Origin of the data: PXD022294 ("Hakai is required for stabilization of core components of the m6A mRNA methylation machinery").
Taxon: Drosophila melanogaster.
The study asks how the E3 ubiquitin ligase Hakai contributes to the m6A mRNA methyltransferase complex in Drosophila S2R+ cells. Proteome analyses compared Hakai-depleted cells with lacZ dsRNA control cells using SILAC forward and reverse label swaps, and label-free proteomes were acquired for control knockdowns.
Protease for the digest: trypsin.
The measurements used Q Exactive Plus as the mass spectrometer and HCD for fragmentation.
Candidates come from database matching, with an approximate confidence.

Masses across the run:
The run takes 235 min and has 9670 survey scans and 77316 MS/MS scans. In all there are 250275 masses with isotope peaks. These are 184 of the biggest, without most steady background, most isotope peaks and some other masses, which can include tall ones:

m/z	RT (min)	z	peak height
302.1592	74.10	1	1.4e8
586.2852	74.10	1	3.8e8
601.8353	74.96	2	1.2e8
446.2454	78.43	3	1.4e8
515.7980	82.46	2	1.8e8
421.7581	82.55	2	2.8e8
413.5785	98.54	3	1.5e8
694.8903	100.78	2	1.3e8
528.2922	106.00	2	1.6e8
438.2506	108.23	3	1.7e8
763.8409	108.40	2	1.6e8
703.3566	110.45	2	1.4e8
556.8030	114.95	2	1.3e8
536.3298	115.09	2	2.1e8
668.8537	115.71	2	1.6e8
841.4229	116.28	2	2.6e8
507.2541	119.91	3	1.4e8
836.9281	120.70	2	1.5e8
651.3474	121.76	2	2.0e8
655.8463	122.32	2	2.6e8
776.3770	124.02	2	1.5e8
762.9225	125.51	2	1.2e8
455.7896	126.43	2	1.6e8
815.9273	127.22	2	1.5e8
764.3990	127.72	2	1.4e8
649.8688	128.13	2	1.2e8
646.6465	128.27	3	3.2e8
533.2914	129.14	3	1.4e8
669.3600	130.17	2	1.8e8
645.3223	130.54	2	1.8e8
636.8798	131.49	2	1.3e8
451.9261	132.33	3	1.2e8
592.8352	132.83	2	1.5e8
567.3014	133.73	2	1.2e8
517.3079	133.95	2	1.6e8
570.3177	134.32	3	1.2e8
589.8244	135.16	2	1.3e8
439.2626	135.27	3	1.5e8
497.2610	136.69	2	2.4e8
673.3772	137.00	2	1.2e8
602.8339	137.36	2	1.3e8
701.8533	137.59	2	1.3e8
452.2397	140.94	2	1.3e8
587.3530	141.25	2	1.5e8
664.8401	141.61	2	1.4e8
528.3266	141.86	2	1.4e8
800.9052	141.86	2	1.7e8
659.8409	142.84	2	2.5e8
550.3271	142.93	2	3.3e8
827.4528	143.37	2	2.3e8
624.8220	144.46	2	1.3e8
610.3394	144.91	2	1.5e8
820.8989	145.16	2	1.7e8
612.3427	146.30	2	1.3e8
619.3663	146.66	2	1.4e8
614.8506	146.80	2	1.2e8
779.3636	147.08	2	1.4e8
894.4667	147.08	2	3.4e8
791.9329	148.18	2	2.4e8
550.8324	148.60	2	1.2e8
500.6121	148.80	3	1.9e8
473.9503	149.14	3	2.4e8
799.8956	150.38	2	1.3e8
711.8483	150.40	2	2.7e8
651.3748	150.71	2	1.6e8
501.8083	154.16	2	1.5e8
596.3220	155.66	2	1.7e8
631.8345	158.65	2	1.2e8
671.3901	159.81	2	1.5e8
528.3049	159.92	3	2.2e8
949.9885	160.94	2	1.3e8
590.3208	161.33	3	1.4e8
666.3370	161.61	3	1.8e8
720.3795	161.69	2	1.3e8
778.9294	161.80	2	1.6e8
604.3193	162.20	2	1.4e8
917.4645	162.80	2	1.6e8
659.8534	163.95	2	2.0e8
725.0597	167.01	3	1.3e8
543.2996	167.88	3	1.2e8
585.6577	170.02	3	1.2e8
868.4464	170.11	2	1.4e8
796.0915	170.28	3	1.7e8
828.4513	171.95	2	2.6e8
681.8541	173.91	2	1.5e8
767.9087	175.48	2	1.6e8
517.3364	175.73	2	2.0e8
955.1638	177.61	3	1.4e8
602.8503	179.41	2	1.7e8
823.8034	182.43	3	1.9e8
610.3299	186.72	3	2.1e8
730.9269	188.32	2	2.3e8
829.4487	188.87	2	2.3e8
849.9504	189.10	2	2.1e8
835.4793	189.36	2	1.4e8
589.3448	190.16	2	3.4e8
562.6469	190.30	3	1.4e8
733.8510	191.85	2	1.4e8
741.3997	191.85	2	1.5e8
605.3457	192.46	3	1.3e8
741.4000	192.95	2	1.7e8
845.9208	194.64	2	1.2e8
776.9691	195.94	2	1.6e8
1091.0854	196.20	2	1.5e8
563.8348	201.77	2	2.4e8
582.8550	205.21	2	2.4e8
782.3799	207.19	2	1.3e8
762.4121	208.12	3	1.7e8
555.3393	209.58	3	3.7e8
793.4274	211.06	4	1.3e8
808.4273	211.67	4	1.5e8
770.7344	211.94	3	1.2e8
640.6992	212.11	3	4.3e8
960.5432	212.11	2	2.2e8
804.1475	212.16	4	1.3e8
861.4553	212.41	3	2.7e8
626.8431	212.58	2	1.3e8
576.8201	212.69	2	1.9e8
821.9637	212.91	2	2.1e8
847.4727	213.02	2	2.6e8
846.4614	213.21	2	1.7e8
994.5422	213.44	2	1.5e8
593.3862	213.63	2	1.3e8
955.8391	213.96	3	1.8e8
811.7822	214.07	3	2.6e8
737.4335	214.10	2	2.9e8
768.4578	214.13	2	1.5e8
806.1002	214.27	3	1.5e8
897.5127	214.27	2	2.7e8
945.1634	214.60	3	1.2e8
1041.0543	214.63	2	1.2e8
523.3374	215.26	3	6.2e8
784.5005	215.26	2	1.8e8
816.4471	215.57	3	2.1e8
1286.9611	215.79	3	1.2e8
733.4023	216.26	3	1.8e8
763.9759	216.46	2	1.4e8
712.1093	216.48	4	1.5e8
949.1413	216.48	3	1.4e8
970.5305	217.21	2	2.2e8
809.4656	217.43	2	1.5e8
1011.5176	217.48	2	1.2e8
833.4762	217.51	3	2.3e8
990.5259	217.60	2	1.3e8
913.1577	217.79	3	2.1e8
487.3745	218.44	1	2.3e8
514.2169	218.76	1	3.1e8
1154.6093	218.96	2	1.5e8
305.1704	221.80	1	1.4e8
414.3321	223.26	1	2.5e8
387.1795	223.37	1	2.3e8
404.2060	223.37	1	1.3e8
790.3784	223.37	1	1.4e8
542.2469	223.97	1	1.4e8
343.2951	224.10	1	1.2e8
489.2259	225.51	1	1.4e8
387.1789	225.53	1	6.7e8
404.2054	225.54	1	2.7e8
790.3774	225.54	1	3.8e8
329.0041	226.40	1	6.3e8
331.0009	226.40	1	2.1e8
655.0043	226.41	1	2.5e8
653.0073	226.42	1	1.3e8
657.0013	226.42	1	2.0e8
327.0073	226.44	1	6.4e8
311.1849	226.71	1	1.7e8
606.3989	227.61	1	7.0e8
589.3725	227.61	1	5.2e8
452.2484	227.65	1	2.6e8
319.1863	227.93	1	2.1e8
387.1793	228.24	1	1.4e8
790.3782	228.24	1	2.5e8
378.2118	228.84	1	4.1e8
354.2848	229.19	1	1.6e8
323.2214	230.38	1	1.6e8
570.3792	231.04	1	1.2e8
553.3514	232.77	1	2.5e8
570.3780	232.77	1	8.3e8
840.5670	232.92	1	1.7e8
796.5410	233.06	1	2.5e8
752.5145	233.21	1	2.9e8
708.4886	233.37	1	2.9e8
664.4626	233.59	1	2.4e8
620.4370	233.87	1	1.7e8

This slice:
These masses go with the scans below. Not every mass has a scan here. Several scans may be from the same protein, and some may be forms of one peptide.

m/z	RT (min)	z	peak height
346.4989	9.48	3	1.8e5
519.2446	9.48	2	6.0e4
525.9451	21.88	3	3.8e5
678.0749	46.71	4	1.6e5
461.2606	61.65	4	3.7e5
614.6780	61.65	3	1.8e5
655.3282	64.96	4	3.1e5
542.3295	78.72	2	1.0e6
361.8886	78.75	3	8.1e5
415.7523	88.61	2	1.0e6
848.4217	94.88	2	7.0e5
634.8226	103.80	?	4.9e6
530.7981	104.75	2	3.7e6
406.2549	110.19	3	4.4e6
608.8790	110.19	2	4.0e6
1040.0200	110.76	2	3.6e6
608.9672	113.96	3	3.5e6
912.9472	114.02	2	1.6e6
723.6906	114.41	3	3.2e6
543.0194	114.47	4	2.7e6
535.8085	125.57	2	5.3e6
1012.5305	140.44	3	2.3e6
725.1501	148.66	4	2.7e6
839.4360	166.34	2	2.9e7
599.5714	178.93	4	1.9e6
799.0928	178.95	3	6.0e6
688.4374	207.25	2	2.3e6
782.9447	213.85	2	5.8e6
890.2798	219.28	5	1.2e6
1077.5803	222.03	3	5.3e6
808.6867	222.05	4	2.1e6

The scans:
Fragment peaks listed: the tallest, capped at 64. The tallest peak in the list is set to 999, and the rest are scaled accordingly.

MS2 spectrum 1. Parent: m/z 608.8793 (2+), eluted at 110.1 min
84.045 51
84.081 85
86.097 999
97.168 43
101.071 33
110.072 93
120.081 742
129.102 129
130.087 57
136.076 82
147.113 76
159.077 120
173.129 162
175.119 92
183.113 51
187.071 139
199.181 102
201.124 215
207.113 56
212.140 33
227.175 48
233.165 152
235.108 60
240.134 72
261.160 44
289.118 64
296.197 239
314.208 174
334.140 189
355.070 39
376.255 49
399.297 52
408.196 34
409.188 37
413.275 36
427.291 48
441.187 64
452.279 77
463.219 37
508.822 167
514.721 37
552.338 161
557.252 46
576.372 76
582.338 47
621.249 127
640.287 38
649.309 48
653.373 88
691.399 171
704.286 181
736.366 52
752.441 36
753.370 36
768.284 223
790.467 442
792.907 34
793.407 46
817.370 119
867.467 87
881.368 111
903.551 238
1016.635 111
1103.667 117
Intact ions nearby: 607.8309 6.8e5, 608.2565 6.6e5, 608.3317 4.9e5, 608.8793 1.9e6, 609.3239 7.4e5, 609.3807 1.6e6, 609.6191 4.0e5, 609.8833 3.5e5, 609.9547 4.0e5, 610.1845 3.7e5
Ions assigned: 84.081 (K-NH3 immonium); 86.097 (L/I immonium); 129.102 (y1-H2O); 130.087 (y1-NH3); 147.113 (y1); 173.129 (a2); 183.113 (b2-H2O); 199.181 (int LI-CO); 201.124 (b2); 227.175 (int LI); 296.197 (b3-H2O); 314.208 (b3); 376.255 (y3); 399.297 (a4); 413.275 (int SLIV); 427.291 (b4); 452.279 (y8(2+)); 508.822 (y9(2+)); 552.338 (y10(2+)); 576.372 (y5); 691.399 (y6); 790.467 (y7); 903.551 (y8); 1016.635 (y9); 1103.667 (y10)
Candidate: ISLIVDTVTKK
Confidence: near certain
From: Short stop, isoform H (shot, A1Z9J3)
Likely co-fragmented peptide: DAFIM[Oxidation]AM[Oxidation]C[Nethylmaleimide]R, charge 2, m/z 607.75; its peaks: 175.119 (y1); 187.071 (b2); 334.140 (b3); 621.249 (y4); 768.284 (y5); 881.368 (y6)

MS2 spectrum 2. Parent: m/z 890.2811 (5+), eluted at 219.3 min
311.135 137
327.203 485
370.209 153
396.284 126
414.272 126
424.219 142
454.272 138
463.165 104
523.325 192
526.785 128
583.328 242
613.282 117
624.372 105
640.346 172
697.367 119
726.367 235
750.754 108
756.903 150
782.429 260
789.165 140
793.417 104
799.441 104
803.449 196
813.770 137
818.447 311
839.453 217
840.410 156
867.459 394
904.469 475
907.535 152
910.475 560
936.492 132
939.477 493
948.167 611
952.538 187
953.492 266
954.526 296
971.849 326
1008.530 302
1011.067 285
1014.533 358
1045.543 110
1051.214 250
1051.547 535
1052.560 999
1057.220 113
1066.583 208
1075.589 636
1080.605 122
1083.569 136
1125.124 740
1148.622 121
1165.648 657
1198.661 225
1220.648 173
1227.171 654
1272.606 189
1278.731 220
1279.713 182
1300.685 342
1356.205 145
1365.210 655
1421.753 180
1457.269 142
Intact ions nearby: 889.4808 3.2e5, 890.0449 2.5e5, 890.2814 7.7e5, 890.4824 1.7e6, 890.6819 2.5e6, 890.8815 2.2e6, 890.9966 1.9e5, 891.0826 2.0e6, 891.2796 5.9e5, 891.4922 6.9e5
Ions assigned: 327.203 (b3); 370.209 (int LQQ); 414.272 (y4); 454.272 (y8(2+)); 523.325 (b5); 613.282 (int PVTGEE); 624.372 (b6); 793.417 (b8-NH3); 799.441 (y21(3+)); 818.447 (y22(3+)); 867.459 (y23(3+)); 907.535 (y8); 910.475 (y24(3+)); 939.477 (b9); 948.167 (y25(3+)); 954.526 (y17(2+)); 971.849 (y26(3+)); 1011.067 (y18(2+)); 1014.533 (y27(3+)); 1052.560 (b10); 1057.220 (y28(3+)); 1066.583 (y19-H2O(2+)); 1075.589 (y19(2+)); 1125.124 (y20(2+)); 1148.622 (b11-NH3); 1165.648 (b11); 1198.661 (y21(2+)); 1227.171 (y22(2+)); 1278.731 (b12); 1300.685 (y23(2+)); 1356.205 (y24-H2O(2+)); 1365.210 (y24(2+)); 1421.753 (y25(2+)); 1457.269 (y26(2+))
Candidate: VLNPVTGEEILLQQAIEM[Oxidation]GFVELETTLVKDVDHDKILPGK
Confidence: near certain
From: Short stop, isoform H (shot, A1Z9J3)

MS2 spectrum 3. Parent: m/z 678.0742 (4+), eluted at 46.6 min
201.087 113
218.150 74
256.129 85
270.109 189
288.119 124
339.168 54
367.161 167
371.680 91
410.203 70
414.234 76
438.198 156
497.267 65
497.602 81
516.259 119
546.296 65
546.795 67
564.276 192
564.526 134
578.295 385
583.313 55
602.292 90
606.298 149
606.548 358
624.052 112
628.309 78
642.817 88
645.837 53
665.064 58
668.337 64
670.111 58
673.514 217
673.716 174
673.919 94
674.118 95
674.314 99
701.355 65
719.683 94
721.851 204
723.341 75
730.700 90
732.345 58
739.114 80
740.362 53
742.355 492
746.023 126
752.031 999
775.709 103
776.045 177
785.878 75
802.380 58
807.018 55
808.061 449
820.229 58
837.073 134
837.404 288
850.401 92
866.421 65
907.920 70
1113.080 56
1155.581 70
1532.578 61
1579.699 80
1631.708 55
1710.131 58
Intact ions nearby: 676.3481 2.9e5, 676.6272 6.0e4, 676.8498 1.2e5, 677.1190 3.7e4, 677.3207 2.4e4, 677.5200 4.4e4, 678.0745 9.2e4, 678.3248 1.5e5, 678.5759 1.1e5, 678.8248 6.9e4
Ions assigned: 201.087 (b2); 256.129 (int ASP); 270.109 (b3-H2O); 288.119 (b3); 367.161 (b4-H2O); 371.680 (y6(2+)); 414.234 (int PTSK); 438.198 (b5-H2O); 516.259 (y4); 546.296 (y10-CH4SO(2+)); 546.795 (y10-CH4SO(2+) 13C); 578.295 (y10(2+)); 606.298 (y22(4+)); 606.548 (y22(4+) 13C); 642.817 (y11(2+)); 719.683 (y19(3+)); 721.851 (y13(2+)); 742.355 (y6); 752.031 (y20(3+)); 775.709 (y21(3+)); 776.045 (y21(3+) 13C); 785.878 (y14(2+)); 808.061 (y22(3+)); 837.073 (y23(3+)); 837.404 (y23(3+) 13C); 850.401 (y15(2+)); 1155.581 (y10)
Candidate: EASPAPTNKNEQSAEPTSKPEPM[Oxidation]PR
Confidence: near certain
From: Short stop, isoform H (shot, A1Z9J3)

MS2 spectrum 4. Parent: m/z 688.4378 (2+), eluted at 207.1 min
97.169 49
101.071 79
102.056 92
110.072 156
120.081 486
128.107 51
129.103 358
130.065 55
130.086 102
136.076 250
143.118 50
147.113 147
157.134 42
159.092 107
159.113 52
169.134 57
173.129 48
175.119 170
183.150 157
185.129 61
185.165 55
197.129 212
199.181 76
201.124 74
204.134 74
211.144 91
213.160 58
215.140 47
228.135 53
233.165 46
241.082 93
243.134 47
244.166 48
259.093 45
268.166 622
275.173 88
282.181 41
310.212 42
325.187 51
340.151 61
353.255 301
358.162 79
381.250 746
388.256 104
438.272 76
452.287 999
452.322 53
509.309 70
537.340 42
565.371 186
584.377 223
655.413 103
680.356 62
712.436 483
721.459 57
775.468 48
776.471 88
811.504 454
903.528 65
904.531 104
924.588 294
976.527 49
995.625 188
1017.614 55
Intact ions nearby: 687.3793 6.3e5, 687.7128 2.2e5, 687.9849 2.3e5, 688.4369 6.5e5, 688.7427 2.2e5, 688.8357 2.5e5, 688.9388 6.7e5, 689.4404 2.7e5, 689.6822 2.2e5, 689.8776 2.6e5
Ions assigned: 129.103 (y1-H2O); 130.086 (y1-NH3); 147.113 (y1); 157.134 (int AL-CO); 169.134 (a2); 185.129 (int AL); 185.165 (int IV-CO); 197.129 (b2); 204.134 (y2); 213.160 (int IV); 228.135 (int VGA); 268.166 (b3); 275.173 (y3); 310.212 (int PVL); 325.187 (int VGAP); 353.255 (a4); 381.250 (b4); 388.256 (y4); 438.272 (int PVLAG); 452.287 (b5); 565.371 (b6); 584.377 (y6); 655.413 (y7); 712.436 (y8); 721.459 (b8); 811.504 (y9); 924.588 (y10); 995.625 (y11)
Candidate: [Delta:H(2)C(2)]-LGALAIVGAPVLAGK
Confidence: very likely
From: Short stop, isoform H (shot, A1Z9J3)

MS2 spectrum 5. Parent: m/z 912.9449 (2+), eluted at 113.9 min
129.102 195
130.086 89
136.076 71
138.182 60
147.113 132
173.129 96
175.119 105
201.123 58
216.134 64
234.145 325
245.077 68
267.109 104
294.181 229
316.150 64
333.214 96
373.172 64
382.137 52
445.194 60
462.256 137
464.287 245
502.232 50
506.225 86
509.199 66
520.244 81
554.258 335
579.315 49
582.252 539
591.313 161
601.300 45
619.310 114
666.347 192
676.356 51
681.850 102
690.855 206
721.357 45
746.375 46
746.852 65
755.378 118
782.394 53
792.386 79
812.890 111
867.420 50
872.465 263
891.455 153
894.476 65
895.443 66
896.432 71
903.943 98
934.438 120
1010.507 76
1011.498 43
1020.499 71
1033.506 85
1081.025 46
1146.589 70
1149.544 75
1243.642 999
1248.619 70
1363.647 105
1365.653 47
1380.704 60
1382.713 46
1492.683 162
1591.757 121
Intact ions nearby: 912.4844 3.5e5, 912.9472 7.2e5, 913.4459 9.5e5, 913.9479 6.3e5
Ions assigned: 129.102 (y1-H2O); 130.086 (y1-NH3); 147.113 (y1); 173.129 (a2); 201.123 (b2); 216.134 (y2-H2O); 234.145 (y2); 245.077 (int DE); 267.109 (int EH); 316.150 (b3); 333.214 (y3); 382.137 (int DEH); 445.194 (b4); 462.256 (y4); 554.258 (a5); 582.252 (b5); 676.356 (y6); 681.850 (y12-H2O(2+)); 690.855 (y12(2+)); 746.375 (y13-H2O(2+)); 746.852 (b13(2+)); 755.378 (y13(2+)); 792.386 (b7); 812.890 (y14(2+)); 891.455 (b8); 903.943 (parent-H2O(2+)); 934.438 (y8); 1020.499 (b9); 1033.506 (y9); 1146.589 (y10); 1149.544 (b10); 1243.642 (y11); 1248.619 (b11); 1363.647 (b12); 1380.704 (y12); 1492.683 (b13); 1591.757 (b14)
Candidate: TVDEHPIVEEVDEVSK
Confidence: near certain
From: Short stop, isoform H (shot, A1Z9J3)

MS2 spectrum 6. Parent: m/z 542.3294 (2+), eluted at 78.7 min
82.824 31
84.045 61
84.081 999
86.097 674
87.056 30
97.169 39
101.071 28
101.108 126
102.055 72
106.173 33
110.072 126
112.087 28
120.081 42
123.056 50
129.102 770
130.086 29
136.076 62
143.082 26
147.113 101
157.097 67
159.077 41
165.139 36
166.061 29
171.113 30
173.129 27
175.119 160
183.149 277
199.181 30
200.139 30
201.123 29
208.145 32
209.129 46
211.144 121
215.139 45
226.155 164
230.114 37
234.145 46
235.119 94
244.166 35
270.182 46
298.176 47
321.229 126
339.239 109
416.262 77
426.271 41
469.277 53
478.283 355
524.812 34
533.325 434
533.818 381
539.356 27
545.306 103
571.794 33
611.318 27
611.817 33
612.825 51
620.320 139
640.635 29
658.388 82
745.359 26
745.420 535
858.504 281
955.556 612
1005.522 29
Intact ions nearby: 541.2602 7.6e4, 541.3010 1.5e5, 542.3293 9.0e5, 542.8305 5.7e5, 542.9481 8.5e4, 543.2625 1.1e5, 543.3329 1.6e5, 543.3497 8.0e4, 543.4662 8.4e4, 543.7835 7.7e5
Ions assigned: 84.045 (E-H2O immonium); 84.081 (K-NH3 immonium); 86.097 (L/I immonium); 101.108 (a1); 102.055 (E immonium); 112.087 (R-NH3 immonium); 143.082 (int AA); 171.113 (int AV); 173.129 (int IS-CO); 175.119 (y1); 183.149 (int PI-CO); 201.123 (int IS); 208.145 (b2-H2O); 209.129 (b2-NH3); 211.144 (int PI); 226.155 (b2); 270.182 (b5(2+)); 298.176 (int PIS); 321.229 (b3-H2O); 339.239 (b3); 416.262 (y4); 426.271 (b4); 469.277 (y9-H2O(2+)); 478.283 (y9(2+)); 533.325 (parent-H2O(2+)); 533.818 (parent-NH3(2+)); 539.356 (b5); 545.306 (y5); 658.388 (y6); 745.420 (y7); 858.504 (y8); 955.556 (y9)
Candidate: KPISLEAAVR
Confidence: near certain
From: Short stop, isoform H (shot, A1Z9J3)

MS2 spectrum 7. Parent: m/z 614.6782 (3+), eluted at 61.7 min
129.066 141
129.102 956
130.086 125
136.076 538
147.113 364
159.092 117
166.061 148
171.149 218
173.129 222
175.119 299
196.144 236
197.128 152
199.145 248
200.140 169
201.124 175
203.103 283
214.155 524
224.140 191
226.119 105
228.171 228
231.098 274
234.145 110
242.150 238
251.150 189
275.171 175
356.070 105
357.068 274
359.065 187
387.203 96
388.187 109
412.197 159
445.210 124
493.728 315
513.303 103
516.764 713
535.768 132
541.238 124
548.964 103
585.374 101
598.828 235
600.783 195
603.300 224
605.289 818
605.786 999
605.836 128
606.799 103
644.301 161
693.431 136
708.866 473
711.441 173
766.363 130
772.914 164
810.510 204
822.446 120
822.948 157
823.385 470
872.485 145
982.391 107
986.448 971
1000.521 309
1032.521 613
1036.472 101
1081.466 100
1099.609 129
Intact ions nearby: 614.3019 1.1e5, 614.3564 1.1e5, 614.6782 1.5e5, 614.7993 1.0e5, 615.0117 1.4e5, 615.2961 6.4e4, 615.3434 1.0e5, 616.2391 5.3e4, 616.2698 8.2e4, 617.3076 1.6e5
Ions assigned: 129.102 (y1-H2O); 130.086 (y1-NH3); 147.113 (y1); 171.149 (a2); 199.145 (b2); 234.145 (y2); 516.764 (y9(2+)); 693.431 (b7-H2O); 708.866 (y13(2+)); 711.441 (b7); 772.914 (y14(2+)); 810.510 (b8); 822.446 (y15(2+)); 822.948 (y15(2+) 13C); 1032.521 (y9)
Candidate: VVVKPSTVPEDKTEVSK
Confidence: very likely
From: Short stop, isoform H (shot, A1Z9J3)
Likely co-fragmented peptide: QIYGYYQHR, charge 2, m/z 614.30; its peaks: 175.119 (y1); 242.150 (b2); 603.300 (y4); 766.363 (y5); 823.385 (y6); 986.448 (y7)

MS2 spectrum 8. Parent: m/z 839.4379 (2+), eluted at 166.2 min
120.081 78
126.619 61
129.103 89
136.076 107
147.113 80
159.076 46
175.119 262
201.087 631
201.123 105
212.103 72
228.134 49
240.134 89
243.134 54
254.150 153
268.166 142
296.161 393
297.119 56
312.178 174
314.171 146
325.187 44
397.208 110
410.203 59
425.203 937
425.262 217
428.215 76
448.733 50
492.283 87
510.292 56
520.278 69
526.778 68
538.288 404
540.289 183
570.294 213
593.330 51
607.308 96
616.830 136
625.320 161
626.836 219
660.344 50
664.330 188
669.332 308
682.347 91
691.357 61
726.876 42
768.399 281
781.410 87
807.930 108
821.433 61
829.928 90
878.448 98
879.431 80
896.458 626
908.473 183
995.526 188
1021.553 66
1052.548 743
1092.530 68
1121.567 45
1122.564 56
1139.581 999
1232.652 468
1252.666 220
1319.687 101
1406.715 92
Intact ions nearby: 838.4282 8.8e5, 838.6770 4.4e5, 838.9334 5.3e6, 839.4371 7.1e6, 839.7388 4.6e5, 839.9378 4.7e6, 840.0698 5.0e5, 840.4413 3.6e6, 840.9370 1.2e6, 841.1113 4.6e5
Ions assigned: 120.081 (F immonium); 129.103 (y1-H2O); 147.113 (y1); 159.076 (b2); 254.150 (b3-H2O); 428.215 (b5-H2O); 593.330 (y5); 616.830 (y11(2+)); 660.344 (y12(2+)); 821.433 (y7); 908.473 (y8); 1021.553 (y9); 1232.652 (y11); 1319.687 (y12); 1406.715 (y13)
Candidate: GTLSSPNISLDEAFVK
Confidence: very likely
From: Short stop, isoform H (shot, A1Z9J3)

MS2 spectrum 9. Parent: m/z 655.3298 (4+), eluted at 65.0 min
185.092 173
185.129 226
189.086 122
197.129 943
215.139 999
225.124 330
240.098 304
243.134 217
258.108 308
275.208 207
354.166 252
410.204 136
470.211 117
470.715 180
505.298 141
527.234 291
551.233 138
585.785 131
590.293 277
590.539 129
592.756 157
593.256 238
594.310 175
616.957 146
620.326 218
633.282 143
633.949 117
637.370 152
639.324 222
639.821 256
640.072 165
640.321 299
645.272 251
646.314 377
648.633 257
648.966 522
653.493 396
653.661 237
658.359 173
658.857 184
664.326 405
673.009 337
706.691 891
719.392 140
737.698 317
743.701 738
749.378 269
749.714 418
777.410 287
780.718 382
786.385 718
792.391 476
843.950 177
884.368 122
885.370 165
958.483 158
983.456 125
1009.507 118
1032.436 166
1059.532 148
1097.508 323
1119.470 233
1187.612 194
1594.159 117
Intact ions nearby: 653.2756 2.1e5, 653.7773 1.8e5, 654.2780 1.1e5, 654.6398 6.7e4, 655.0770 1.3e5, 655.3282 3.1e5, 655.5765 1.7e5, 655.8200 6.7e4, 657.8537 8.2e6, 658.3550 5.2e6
Ions assigned: 215.139 (a2); 225.124 (b2-H2O); 243.134 (b2); 275.208 (y2); 354.166 (b3-H2O); 505.298 (y4); 594.310 (y10(2+)); 620.326 (y5); 639.324 (y16(3+)); 658.359 (y11(2+)); 658.857 (y11(2+) 13C); 673.009 (y17(3+)); 706.691 (y18(3+)); 719.392 (y6); 749.378 (y19(3+)); 749.714 (y19(3+) 13C); 792.391 (y20(3+)); 843.950 (y14(2+)); 958.483 (y16(2+)); 1059.532 (y18(2+)); 1187.612 (y10)
Candidate: EIEQTTNDDQKKPEEIVDTEKK with an M+1 precursor
Confidence: near certain
From: Short stop, isoform H (shot, A1Z9J3)

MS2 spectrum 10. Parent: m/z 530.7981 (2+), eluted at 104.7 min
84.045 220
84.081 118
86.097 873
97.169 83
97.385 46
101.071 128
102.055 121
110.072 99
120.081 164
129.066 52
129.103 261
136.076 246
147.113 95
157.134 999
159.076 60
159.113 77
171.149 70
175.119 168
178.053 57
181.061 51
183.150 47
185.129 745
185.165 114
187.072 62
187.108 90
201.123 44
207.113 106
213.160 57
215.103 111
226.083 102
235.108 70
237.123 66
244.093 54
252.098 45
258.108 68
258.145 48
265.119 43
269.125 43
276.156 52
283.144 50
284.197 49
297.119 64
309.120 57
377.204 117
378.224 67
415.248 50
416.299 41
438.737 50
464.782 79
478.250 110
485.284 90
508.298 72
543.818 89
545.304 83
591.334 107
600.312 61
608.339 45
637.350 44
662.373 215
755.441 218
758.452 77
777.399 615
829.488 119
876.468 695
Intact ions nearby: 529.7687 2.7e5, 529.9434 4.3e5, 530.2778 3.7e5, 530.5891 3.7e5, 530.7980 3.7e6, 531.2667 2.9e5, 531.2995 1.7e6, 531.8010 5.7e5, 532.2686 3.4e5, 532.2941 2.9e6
Ions assigned: 84.045 (E-H2O immonium); 84.081 (K-NH3 immonium); 86.097 (L/I immonium); 102.055 (E immonium); 129.103 (y1-H2O); 147.113 (y1); 157.134 (a2); 159.076 (int DA-CO); 185.129 (b2); 185.165 (int LV-CO); 187.072 (int DA); 187.108 (int VD-CO); 213.160 (int LV); 215.103 (int VD); 258.145 (y2-H2O); 276.156 (y2); 284.197 (b3); 377.204 (y3); 438.737 (y8(2+)); 478.250 (y4); 591.334 (y5); 662.373 (y6); 777.399 (y7); 876.468 (y8)
Candidate: ALVDALTTEK
Confidence: near certain
From: Short stop, isoform H (shot, A1Z9J3)

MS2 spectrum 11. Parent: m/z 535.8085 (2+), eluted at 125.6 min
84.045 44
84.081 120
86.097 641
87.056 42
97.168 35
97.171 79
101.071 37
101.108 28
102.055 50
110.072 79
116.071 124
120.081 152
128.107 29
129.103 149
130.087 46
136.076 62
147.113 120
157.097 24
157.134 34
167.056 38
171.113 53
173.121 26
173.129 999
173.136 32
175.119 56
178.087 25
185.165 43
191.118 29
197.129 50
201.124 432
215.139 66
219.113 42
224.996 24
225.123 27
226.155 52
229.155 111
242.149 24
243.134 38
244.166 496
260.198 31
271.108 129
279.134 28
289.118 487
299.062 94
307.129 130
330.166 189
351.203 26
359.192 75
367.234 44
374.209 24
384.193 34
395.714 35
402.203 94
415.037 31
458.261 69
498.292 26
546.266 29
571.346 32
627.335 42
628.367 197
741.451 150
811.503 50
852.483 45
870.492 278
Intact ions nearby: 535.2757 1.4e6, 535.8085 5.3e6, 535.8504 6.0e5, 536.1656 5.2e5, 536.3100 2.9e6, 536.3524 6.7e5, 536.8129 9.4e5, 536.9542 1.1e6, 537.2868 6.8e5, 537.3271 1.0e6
Ions assigned: 84.045 (E-H2O immonium); 84.081 (K-NH3 immonium); 86.097 (L/I immonium); 101.108 (K immonium); 102.055 (E immonium); 129.103 (y1-H2O); 130.087 (y1-NH3); 147.113 (y1); 171.113 (int IG); 173.129 (a2); 201.124 (b2); 215.139 (int IE-CO); 225.123 (int IE-H2O); 226.155 (y2-H2O); 243.134 (int IE); 244.166 (y2); 330.166 (b3); 359.192 (y3); 458.261 (y4); 571.346 (y5); 628.367 (y6); 741.451 (y7); 852.483 (y8-H2O); 870.492 (y8)
Candidate: SIEIGLVDPK
Confidence: near certain
From: Short stop, isoform H (shot, A1Z9J3)

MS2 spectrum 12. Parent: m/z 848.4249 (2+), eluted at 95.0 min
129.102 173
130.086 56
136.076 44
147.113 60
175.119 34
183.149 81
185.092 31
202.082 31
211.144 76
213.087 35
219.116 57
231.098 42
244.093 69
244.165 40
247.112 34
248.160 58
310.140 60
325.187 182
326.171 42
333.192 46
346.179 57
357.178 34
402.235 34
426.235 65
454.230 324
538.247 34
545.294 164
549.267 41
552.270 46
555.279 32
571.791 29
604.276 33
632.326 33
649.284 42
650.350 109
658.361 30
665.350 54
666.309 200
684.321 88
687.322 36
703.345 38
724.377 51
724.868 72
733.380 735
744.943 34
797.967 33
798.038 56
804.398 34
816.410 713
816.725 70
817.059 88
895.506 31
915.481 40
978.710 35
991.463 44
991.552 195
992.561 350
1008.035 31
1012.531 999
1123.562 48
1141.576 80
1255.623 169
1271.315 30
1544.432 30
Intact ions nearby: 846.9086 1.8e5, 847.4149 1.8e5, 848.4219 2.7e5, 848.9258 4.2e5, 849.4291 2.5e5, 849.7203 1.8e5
Ions assigned: 129.102 (y1-H2O); 130.086 (y1-NH3); 147.113 (y1); 183.149 (int PL-CO); 185.092 (int PS); 211.144 (int PL); 213.087 (b2-H2O); 231.098 (b2); 244.093 (int NE); 248.160 (y2); 310.140 (b3-H2O); 325.187 (int PLN); 326.171 (int EPV); 357.178 (int LNE); 426.235 (int TPLN); 454.230 (int PLNE); 538.247 (b5-NH3); 545.294 (y5); 555.279 (b5); 632.326 (y6); 650.350 (int PLNEPV); 666.309 (b6-H2O); 684.321 (b6); 724.377 (y14-H2O(2+)); 724.868 (y14-NH3(2+)); 733.380 (y14(2+)); 816.410 (y8); 915.481 (y9); 1012.531 (y10); 1123.562 (y11-H2O); 1141.576 (y11); 1255.623 (y12)
Candidate: ETPLNEPVPSSPAETK
Confidence: near certain
From: Short stop, isoform H (shot, A1Z9J3)

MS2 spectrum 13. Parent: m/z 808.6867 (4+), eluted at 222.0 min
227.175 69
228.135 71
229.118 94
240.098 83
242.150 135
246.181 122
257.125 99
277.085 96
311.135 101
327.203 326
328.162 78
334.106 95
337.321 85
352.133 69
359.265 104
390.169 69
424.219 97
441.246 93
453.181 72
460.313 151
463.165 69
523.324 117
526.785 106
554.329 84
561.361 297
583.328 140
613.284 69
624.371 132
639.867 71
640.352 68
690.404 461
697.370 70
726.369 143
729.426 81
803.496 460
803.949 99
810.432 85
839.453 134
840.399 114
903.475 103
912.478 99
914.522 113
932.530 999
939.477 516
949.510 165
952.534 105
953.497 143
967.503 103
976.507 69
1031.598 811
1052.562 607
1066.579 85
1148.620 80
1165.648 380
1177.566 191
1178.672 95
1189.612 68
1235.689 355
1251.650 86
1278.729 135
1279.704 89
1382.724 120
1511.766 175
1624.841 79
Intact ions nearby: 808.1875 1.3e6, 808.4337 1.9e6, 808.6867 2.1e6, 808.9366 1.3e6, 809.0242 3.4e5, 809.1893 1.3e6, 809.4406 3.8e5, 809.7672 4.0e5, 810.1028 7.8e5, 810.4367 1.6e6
Ions assigned: 227.175 (int IL); 228.135 (int LN); 229.118 (int VE); 242.150 (int LQ); 246.181 (y2); 257.125 (int QQ); 277.085 (int EM[Oxidation]); 327.203 (b3); 328.162 (int QQA); 334.106 (int EM[Oxidation]G); 352.133 (int M[Oxidation]GF); 359.265 (y3); 390.169 (int IEM[Oxidation]); 441.246 (int LQQA); 460.313 (y4); 523.324 (b5); 561.361 (y5); 613.284 (int PVTGEE); 624.371 (b6); 690.404 (y6); 810.432 (b8); 903.475 (y16-H2O(2+)); 912.478 (y16(2+)); 914.522 (y8-H2O); 932.530 (y8); 939.477 (b9); 967.503 (y17-H2O(2+)); 976.507 (y17(2+)); 1031.598 (y9); 1052.562 (b10); 1148.620 (b11-NH3); 1165.648 (b11); 1178.672 (y10); 1235.689 (y11); 1278.729 (b12); 1382.724 (y12); 1511.766 (y13); 1624.841 (y14)
Candidate: VLNPVTGEEILLQQAIEM[Oxidation]GFVELETTLVK with an M+2 precursor
Confidence: near certain
From: Short stop, isoform H (shot, A1Z9J3)

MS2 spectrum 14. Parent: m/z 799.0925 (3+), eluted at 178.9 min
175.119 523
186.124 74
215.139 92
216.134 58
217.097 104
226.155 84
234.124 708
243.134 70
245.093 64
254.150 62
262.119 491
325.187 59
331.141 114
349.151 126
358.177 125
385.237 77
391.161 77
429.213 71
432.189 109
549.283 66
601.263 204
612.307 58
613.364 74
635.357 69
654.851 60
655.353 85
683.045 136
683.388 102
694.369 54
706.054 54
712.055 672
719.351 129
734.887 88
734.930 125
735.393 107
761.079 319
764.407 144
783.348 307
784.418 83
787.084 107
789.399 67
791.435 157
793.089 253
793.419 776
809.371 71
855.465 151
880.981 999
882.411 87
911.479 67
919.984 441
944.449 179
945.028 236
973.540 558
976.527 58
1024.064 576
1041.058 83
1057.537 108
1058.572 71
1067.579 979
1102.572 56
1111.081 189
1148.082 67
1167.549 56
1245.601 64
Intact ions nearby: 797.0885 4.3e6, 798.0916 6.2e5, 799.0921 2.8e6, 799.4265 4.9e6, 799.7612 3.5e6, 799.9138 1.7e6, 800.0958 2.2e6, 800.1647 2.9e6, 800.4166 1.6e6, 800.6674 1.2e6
Ions assigned: 175.119 (y1); 186.124 (int GK); 215.139 (int TL); 234.124 (a2); 243.134 (int LE); 245.093 (b2-NH3); 262.119 (b2); 331.141 (b3-H2O); 349.151 (b3); 385.237 (y6(2+)); 432.189 (b4-H2O); 613.364 (y5); 683.045 (y18(3+)); 712.055 (y19(3+)); 734.930 (y13(2+)); 761.079 (y20(3+)); 793.089 (parent-H2O(3+)); 793.419 (parent-NH3(3+)); 880.981 (y15(2+)); 945.028 (y16(2+)); 973.540 (y17(2+)); 1024.064 (y18(2+)); 1058.572 (y19-H2O(2+)); 1067.579 (y19(2+)); 1102.572 (b20-NH3(2+)); 1111.081 (b20(2+))
Candidate: NFSTGKYETLTAALERPLLDR
Confidence: very likely
From: Short stop, isoform H (shot, A1Z9J3)

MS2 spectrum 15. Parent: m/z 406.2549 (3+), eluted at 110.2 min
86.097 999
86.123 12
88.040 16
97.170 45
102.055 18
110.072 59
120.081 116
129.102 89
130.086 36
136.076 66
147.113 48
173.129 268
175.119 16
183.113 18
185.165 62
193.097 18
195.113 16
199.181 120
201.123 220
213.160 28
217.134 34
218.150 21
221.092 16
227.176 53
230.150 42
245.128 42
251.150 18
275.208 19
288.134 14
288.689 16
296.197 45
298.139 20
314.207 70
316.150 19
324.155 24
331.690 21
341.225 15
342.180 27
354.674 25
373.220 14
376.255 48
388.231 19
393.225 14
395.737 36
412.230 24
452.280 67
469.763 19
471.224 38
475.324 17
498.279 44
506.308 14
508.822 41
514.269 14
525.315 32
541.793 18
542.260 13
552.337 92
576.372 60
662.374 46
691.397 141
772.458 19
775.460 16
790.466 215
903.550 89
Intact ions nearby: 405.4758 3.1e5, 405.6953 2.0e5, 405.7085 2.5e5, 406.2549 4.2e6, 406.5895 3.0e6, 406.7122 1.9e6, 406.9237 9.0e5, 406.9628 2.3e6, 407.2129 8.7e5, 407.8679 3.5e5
Same neutral mass as scan 1, at another charge and at about the same time. Shared peaks include that scan's y3, y5, y6, y7, y8, y8(2+), y9(2+) and y10(2+).
Ions assigned: 86.097 (L/I immonium); 88.040 (D immonium); 129.102 (y1-H2O); 130.086 (y1-NH3); 147.113 (y1); 173.129 (a2); 183.113 (b2-H2O); 185.165 (int IV-CO); 199.181 (int LI-CO); 201.123 (b2); 213.160 (int IV); 227.176 (int LI); 230.150 (int TK); 275.208 (y2); 288.689 (y5(2+)); 296.197 (b3-H2O); 298.139 (int VDT-H2O); 314.207 (b3); 316.150 (int VDT); 376.255 (y3); 395.737 (y7(2+)); 452.280 (y8(2+)); 475.324 (y4); 508.822 (y9(2+)); 552.337 (y10(2+)); 576.372 (y5); 691.397 (y6); 772.458 (y7-H2O); 790.466 (y7); 903.550 (y8)
Candidate: ISLIVDTVTKK
Confidence: near certain
From: Short stop, isoform H (shot, A1Z9J3)
Likely co-fragmented peptide: FPPEASGYLHIGHAK, charge 4, m/z 406.71; its peaks: 218.150 (y2); 245.128 (b2); 342.180 (b3); 412.230 (y4); 471.224 (b4); 525.315 (y5); 542.260 (b5); 662.374 (y6); 775.460 (y7)

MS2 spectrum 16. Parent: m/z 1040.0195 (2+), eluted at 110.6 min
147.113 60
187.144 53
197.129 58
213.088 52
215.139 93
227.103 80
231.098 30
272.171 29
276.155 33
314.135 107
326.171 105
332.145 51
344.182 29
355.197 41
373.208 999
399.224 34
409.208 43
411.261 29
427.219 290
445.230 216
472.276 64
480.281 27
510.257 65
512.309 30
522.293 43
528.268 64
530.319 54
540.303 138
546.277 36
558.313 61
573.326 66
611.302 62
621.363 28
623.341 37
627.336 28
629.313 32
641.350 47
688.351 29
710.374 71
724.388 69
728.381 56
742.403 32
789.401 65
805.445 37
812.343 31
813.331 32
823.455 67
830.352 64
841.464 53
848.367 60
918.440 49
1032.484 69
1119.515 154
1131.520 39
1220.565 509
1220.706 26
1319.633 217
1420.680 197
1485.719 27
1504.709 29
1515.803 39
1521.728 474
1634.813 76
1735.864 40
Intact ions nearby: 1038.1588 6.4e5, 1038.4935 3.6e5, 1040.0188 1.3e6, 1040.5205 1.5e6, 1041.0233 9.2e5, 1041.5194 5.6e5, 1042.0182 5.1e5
Ions assigned: 147.113 (y1); 187.144 (a2); 197.129 (b2-H2O); 213.088 (int TE-H2O); 215.139 (b2); 227.103 (int PE); 231.098 (int TE); 276.155 (y2); 314.135 (int TET-H2O); 326.171 (b3-H2O); 332.145 (int TET); 344.182 (b3); 355.197 (y3-H2O); 373.208 (y3); 427.219 (b4-H2O); 445.230 (b4); 472.276 (y4); 530.319 (a5); 540.303 (b5-H2O); 558.313 (b5); 573.326 (y5); 641.350 (b6-H2O); 688.351 (y6); 742.403 (b7-H2O); 789.401 (y7); 841.464 (b8-H2O); 918.440 (y8); 1032.484 (y9); 1119.515 (y10); 1220.565 (y11); 1319.633 (y12); 1420.680 (y13); 1504.709 (y14-NH3); 1521.728 (y14); 1634.813 (y15); 1735.864 (y16)
Candidate: ITETITTVTSNETDTVPEK
Confidence: near certain
From: Short stop, isoform H (shot, A1Z9J3)

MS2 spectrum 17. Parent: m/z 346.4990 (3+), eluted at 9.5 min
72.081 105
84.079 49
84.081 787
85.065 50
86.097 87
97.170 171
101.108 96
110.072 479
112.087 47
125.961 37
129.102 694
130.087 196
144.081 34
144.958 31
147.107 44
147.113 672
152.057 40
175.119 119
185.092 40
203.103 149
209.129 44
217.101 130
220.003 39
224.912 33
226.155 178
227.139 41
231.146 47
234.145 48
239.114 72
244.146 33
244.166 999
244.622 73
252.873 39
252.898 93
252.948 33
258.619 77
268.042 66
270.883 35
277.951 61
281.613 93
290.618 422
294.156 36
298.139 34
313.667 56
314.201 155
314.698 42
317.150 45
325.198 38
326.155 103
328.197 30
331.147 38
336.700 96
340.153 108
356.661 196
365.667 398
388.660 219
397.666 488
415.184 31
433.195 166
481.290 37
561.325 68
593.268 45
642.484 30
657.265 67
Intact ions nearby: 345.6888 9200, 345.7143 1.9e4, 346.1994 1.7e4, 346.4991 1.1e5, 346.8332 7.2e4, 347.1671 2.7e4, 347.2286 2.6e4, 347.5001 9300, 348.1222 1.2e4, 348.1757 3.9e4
Ions assigned: 72.081 (V immonium); 84.081 (K-NH3 immonium); 101.108 (K immonium); 110.072 (H immonium); 129.102 (y1-H2O); 130.087 (y1-NH3); 147.113 (y1); 217.101 (b4(2+)); 226.155 (y2-H2O); 227.139 (y2-NH3); 239.114 (b2); 244.166 (y2); 281.613 (b5-H2O(2+)); 290.618 (b5(2+)); 331.147 (b6-H2O(2+)); 340.153 (b6(2+)); 388.660 (b7-H2O(2+)); 397.666 (b7(2+)); 415.184 (b4-H2O); 433.195 (b4)
Candidate: HTGHM[Oxidation]VDPK
Confidence: near certain
From: Short stop, isoform H (shot, A1Z9J3)

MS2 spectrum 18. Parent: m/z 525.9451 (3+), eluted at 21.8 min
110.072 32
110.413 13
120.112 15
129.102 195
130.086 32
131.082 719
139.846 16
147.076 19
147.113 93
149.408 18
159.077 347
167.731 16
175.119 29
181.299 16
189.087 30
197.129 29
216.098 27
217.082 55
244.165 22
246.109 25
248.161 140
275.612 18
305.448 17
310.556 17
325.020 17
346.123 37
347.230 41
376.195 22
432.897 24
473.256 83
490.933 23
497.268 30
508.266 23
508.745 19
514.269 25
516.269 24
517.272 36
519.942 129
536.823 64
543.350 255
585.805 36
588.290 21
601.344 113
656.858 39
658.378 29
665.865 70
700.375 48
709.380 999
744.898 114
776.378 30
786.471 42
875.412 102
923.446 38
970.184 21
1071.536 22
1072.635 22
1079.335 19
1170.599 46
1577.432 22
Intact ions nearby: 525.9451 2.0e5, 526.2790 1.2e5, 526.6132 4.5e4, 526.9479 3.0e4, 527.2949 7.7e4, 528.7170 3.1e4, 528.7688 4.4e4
Ions assigned: 129.102 (y1-H2O); 130.086 (y1-NH3); 131.082 (a2); 147.113 (y1); 159.077 (b2); 189.087 (int SE-CO); 197.129 (int PV); 217.082 (int SE); 246.109 (b3); 248.161 (y2); 346.123 (int SEE); 347.230 (y3); 473.256 (y13(3+)); 519.942 (parent-H2O(3+)); 536.823 (y10(2+)); 543.350 (y5); 601.344 (y11(2+)); 656.858 (y12-H2O(2+)); 658.378 (y6); 665.865 (y12(2+)); 700.375 (y13-H2O(2+)); 709.380 (y13(2+)); 744.898 (y14(2+)); 786.471 (y7); 1072.635 (y10)
Candidate: SASEESAKKDPVVTK
Confidence: near certain
From: Short stop, isoform H (shot, A1Z9J3)

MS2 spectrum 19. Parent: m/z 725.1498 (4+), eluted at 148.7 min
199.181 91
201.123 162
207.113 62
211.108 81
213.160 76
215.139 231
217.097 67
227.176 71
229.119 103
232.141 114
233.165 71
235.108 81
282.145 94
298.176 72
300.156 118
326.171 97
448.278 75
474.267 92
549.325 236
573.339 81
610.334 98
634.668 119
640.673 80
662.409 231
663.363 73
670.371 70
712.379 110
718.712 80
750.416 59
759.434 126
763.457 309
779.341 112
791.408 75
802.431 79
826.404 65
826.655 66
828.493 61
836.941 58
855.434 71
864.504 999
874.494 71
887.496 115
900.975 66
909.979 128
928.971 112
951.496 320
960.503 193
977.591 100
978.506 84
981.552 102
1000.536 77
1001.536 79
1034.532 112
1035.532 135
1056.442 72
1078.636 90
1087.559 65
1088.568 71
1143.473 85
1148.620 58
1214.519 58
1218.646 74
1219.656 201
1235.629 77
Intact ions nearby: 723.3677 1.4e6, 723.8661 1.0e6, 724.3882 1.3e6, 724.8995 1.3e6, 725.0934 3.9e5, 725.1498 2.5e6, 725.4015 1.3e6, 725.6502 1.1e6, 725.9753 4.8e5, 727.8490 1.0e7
Ions assigned: 201.123 (int VT); 215.139 (b2); 298.176 (int PVT); 326.171 (b3-H2O); 448.278 (y4); 549.325 (y5); 610.334 (b10(2+)); 640.673 (b17(3+)); 662.409 (y6); 763.457 (y7); 802.431 (b14(2+)); 836.941 (b15-H2O(2+)); 864.504 (y8); 900.975 (b16-H2O(2+)); 909.979 (b16(2+)); 951.496 (b17-H2O(2+)); 960.503 (b17(2+)); 977.591 (y9); 1078.636 (y10); 1219.656 (b10)
Candidate: ITEIKTEFKEPVTSSQTITTITTTVK with an M+1 precursor
Confidence: very likely
From: Short stop, isoform H (shot, A1Z9J3)

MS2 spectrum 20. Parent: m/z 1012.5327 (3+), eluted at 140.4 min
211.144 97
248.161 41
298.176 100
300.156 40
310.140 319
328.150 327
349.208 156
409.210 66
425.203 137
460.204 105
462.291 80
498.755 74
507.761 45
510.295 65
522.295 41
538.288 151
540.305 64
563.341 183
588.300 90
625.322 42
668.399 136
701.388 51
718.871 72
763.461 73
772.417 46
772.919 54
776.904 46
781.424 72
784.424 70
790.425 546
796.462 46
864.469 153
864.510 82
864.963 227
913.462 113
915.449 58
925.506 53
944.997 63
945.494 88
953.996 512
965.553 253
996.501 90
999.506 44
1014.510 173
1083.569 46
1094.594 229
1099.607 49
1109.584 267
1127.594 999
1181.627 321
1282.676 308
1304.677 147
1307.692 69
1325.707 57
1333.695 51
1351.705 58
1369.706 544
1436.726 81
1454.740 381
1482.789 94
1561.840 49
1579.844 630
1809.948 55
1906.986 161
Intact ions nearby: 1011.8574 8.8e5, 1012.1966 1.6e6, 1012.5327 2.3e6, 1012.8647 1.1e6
Ions assigned: 211.144 (int IP); 248.161 (y2); 298.176 (int PIS); 310.140 (int PTE-H2O); 328.150 (int PTE); 349.208 (y3); 425.203 (int PTEP); 460.204 (b4); 462.291 (y4); 498.755 (b9-H2O(2+)); 507.761 (b9(2+)); 538.288 (int PTEPI); 540.305 (int PVETI); 563.341 (y5); 588.300 (b5); 625.322 (int PTEPIS); 718.871 (b13-H2O(2+)); 763.461 (y7); 781.424 (y15-H2O(2+)); 784.424 (b7); 790.425 (y15(2+)); 864.510 (y8); 913.462 (b8); 944.997 (y18-H2O(2+)); 945.494 (y18-NH3(2+)); 953.996 (y18(2+)); 965.553 (y9); 996.501 (b9-H2O); 1014.510 (b9); 1094.594 (y10); 1099.607 (a10); 1109.584 (b10-H2O); 1127.594 (b10); 1181.627 (y11); 1282.676 (y12); 1307.692 (b12-H2O); 1325.707 (b12); 1369.706 (y13); 1436.726 (b13-H2O); 1454.740 (b13); 1482.789 (y14); 1561.840 (y15-H2O); 1579.844 (y15); 1809.948 (y17); 1906.986 (y18)
Candidate: TTEQKPVETIPTEPISTSETTTVTLTTK with an M+2 precursor
Confidence: near certain
From: Short stop, isoform H (shot, A1Z9J3)

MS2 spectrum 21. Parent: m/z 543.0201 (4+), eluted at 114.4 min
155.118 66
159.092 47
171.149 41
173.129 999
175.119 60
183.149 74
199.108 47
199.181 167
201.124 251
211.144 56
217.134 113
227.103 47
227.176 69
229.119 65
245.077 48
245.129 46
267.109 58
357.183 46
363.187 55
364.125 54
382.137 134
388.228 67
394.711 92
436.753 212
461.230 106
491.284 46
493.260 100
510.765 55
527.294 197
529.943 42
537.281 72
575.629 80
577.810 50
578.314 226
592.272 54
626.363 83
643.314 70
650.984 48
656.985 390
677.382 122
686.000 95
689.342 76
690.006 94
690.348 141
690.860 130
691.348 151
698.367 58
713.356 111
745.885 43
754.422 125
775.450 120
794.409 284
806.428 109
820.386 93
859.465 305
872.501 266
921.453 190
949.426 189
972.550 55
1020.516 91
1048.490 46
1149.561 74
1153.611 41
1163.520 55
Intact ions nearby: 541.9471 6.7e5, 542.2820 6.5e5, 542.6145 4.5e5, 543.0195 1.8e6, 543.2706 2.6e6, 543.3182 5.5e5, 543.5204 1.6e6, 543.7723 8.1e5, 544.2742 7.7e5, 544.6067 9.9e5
Compared with scan 5, this peptide measures about 344.18 Da heavier. The peaks in common include that scan's b2. Moved by the same mass: that scan's y1 to 491.284 (y4 here), y2 to 578.314 (y5 here), y3 to 677.382 (y6 here), y4 to 806.428 (y7 here).
Ions assigned: 173.129 (a2); 183.149 (int PI-CO); 201.124 (b2); 211.144 (int PI); 229.119 (int VE); 245.077 (int DE); 267.109 (int EH); 363.187 (y3); 364.125 (int DEH-H2O); 382.137 (int DEH); 394.711 (y7-H2O(2+)); 461.230 (y8(2+)); 491.284 (y4); 510.765 (y9(2+)); 529.943 (y14(3+)); 575.629 (y15(3+)); 578.314 (y5); 656.985 (y17(3+)); 677.382 (y6); 689.342 (y12(2+)); 690.006 (y18(3+)); 745.885 (y13(2+)); 794.409 (y14(2+)); 806.428 (y7); 921.453 (y8)
Candidate: TVDEHPIVEEVDEVSKSEK
Confidence: near certain
From: Short stop, isoform H (shot, A1Z9J3)

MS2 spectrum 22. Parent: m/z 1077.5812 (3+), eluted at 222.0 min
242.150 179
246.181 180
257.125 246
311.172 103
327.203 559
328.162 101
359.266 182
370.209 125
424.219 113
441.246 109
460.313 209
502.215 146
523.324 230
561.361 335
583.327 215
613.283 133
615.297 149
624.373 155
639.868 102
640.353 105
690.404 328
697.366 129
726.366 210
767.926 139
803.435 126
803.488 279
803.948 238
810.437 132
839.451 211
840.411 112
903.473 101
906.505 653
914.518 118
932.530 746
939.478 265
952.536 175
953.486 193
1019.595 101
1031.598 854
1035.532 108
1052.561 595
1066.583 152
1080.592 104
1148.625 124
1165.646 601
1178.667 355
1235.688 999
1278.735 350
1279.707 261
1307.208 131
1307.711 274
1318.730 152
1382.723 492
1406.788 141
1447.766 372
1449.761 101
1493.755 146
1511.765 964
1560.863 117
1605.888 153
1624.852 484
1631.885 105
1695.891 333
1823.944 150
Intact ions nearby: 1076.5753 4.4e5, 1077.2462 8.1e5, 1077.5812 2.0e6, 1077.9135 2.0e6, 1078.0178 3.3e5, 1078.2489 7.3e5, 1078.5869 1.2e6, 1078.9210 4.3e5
Ions assigned: 242.150 (int LQ); 246.181 (y2); 257.125 (int QQ); 311.172 (int NPV); 327.203 (b3); 328.162 (int QQA); 359.266 (y3); 370.209 (int LQQ); 441.246 (int LQQA); 460.313 (y4); 523.324 (b5); 561.361 (y5); 613.283 (int PVTGEE); 624.373 (b6); 690.404 (y6); 803.488 (y7); 810.437 (b8); 903.473 (y16-H2O(2+)); 914.518 (y8-H2O); 932.530 (y8); 939.478 (b9); 1031.598 (y9); 1035.532 (b10-NH3); 1052.561 (b10); 1080.592 (y19-H2O(2+)); 1148.625 (b11-NH3); 1165.646 (b11); 1178.667 (y10); 1235.688 (y11); 1278.735 (b12); 1318.730 (y12-CH4SO); 1382.723 (y12); 1406.788 (b13); 1447.766 (y13-CH4SO); 1493.755 (y13-H2O); 1511.765 (y13); 1605.888 (b15); 1624.852 (y14); 1631.885 (y15-CH4SO); 1695.891 (y15); 1823.944 (y16)
Candidate: VLNPVTGEEILLQQAIEM[Oxidation]GFVELETTLVK with an M+1 precursor
Confidence: near certain
From: Short stop, isoform H (shot, A1Z9J3)

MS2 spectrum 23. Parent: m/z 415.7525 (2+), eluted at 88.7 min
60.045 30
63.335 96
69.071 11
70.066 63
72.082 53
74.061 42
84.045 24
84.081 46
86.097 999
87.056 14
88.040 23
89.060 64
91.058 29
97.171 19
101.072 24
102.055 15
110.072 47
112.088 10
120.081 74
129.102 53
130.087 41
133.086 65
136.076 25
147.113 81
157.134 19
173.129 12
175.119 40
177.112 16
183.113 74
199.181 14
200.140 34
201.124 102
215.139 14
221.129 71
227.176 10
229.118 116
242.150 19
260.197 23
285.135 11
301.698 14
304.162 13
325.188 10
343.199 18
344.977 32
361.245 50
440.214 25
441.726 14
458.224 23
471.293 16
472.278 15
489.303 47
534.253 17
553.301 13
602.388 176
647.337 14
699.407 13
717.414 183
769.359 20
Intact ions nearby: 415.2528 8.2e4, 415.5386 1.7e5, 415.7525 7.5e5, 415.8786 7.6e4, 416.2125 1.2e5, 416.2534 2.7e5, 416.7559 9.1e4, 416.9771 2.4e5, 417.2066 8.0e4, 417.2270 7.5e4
Ions assigned: 74.061 (T immonium); 84.045 (Q-NH3 immonium); 84.081 (K-NH3 immonium); 86.097 (L/I immonium); 88.040 (D immonium); 101.072 (Q immonium); 129.102 (y1-H2O); 130.087 (y1-NH3); 147.113 (y1); 201.124 (a2); 215.139 (int TL); 229.118 (b2); 242.150 (int IQ); 260.197 (y2); 301.698 (y5(2+)); 325.188 (int IQT-H2O); 343.199 (int IQT); 361.245 (y3); 458.224 (int DIQT); 471.293 (y4-H2O); 472.278 (y4-NH3); 489.303 (y4); 553.301 (b5-H2O); 602.388 (y5); 699.407 (y6-H2O); 717.414 (y6)
Candidate: IDIQTLK
Confidence: likely
Also possible: LDIQTIK (long shot)
From: Short stop, isoform H (shot, A1Z9J3)

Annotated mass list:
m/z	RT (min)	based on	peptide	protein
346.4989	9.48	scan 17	HTGHM[Oxidation]VDPK	shot
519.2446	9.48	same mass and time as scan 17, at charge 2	HTGHM[Oxidation]VDPK	shot
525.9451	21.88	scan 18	SASEESAKKDPVVTK	shot
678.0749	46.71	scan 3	EASPAPTNKNEQSAEPTSKPEPM[Oxidation]PR	shot
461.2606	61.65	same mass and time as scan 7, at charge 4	VVVKPSTVPEDKTEVSK	shot
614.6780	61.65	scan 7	VVVKPSTVPEDKTEVSK	shot
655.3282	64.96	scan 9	EIEQTTNDDQKKPEEIVDTEKK with an M+1 precursor	shot
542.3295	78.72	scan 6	KPISLEAAVR	shot
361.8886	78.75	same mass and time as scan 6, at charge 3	KPISLEAAVR	shot
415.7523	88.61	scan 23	IDIQTLK (I or L uncertain)	shot
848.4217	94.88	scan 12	ETPLNEPVPSSPAETK	shot
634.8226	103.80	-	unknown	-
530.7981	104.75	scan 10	ALVDALTTEK	shot
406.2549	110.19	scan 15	ISLIVDTVTKK	shot
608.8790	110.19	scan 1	ISLIVDTVTKK	shot
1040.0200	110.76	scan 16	ITETITTVTSNETDTVPEK	shot
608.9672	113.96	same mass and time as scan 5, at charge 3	TVDEHPIVEEVDEVSK	shot
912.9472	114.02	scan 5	TVDEHPIVEEVDEVSK	shot
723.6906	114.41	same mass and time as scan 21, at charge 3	TVDEHPIVEEVDEVSKSEK	shot
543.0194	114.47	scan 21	TVDEHPIVEEVDEVSKSEK	shot
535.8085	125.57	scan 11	SIEIGLVDPK	shot
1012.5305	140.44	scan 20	TTEQKPVETIPTEPISTSETTTVTLTTK with an M+2 precursor	shot
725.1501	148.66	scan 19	ITEIKTEFKEPVTSSQTITTITTTVK with an M+1 precursor	shot
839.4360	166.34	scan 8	GTLSSPNISLDEAFVK	shot
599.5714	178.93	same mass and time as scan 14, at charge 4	NFSTGKYETLTAALERPLLDR	shot
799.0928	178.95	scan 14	NFSTGKYETLTAALERPLLDR	shot
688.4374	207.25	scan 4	[Delta:H(2)C(2)]-LGALAIVGAPVLAGK	shot
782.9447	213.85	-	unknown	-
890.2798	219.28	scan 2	VLNPVTGEEILLQQAIEM[Oxidation]GFVELETTLVKDVDHDKILPGK	shot
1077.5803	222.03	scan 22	VLNPVTGEEILLQQAIEM[Oxidation]GFVELETTLVK with an M+1 precursor	shot
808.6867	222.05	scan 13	VLNPVTGEEILLQQAIEM[Oxidation]GFVELETTLVK with an M+2 precursor	shot

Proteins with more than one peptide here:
- Scans 1, 2, 3, 4, 5, 6, 7, 8, 9, 10, 11, 12, 13, 14, 15, 16, 17, 18, 19, 20, 21, 22 and 23: 21 peptides of Short stop, isoform H (shot, A1Z9J3). These scans cover residues 3045-3080, 3085-3099, 3157-3181, 3211-3255, 3334-3399, 3459-3483, 3676-3705, 3800-3806, 3825-3834, 3859-3879, 3944-3983 and 3996-4011 of its 8805 residues.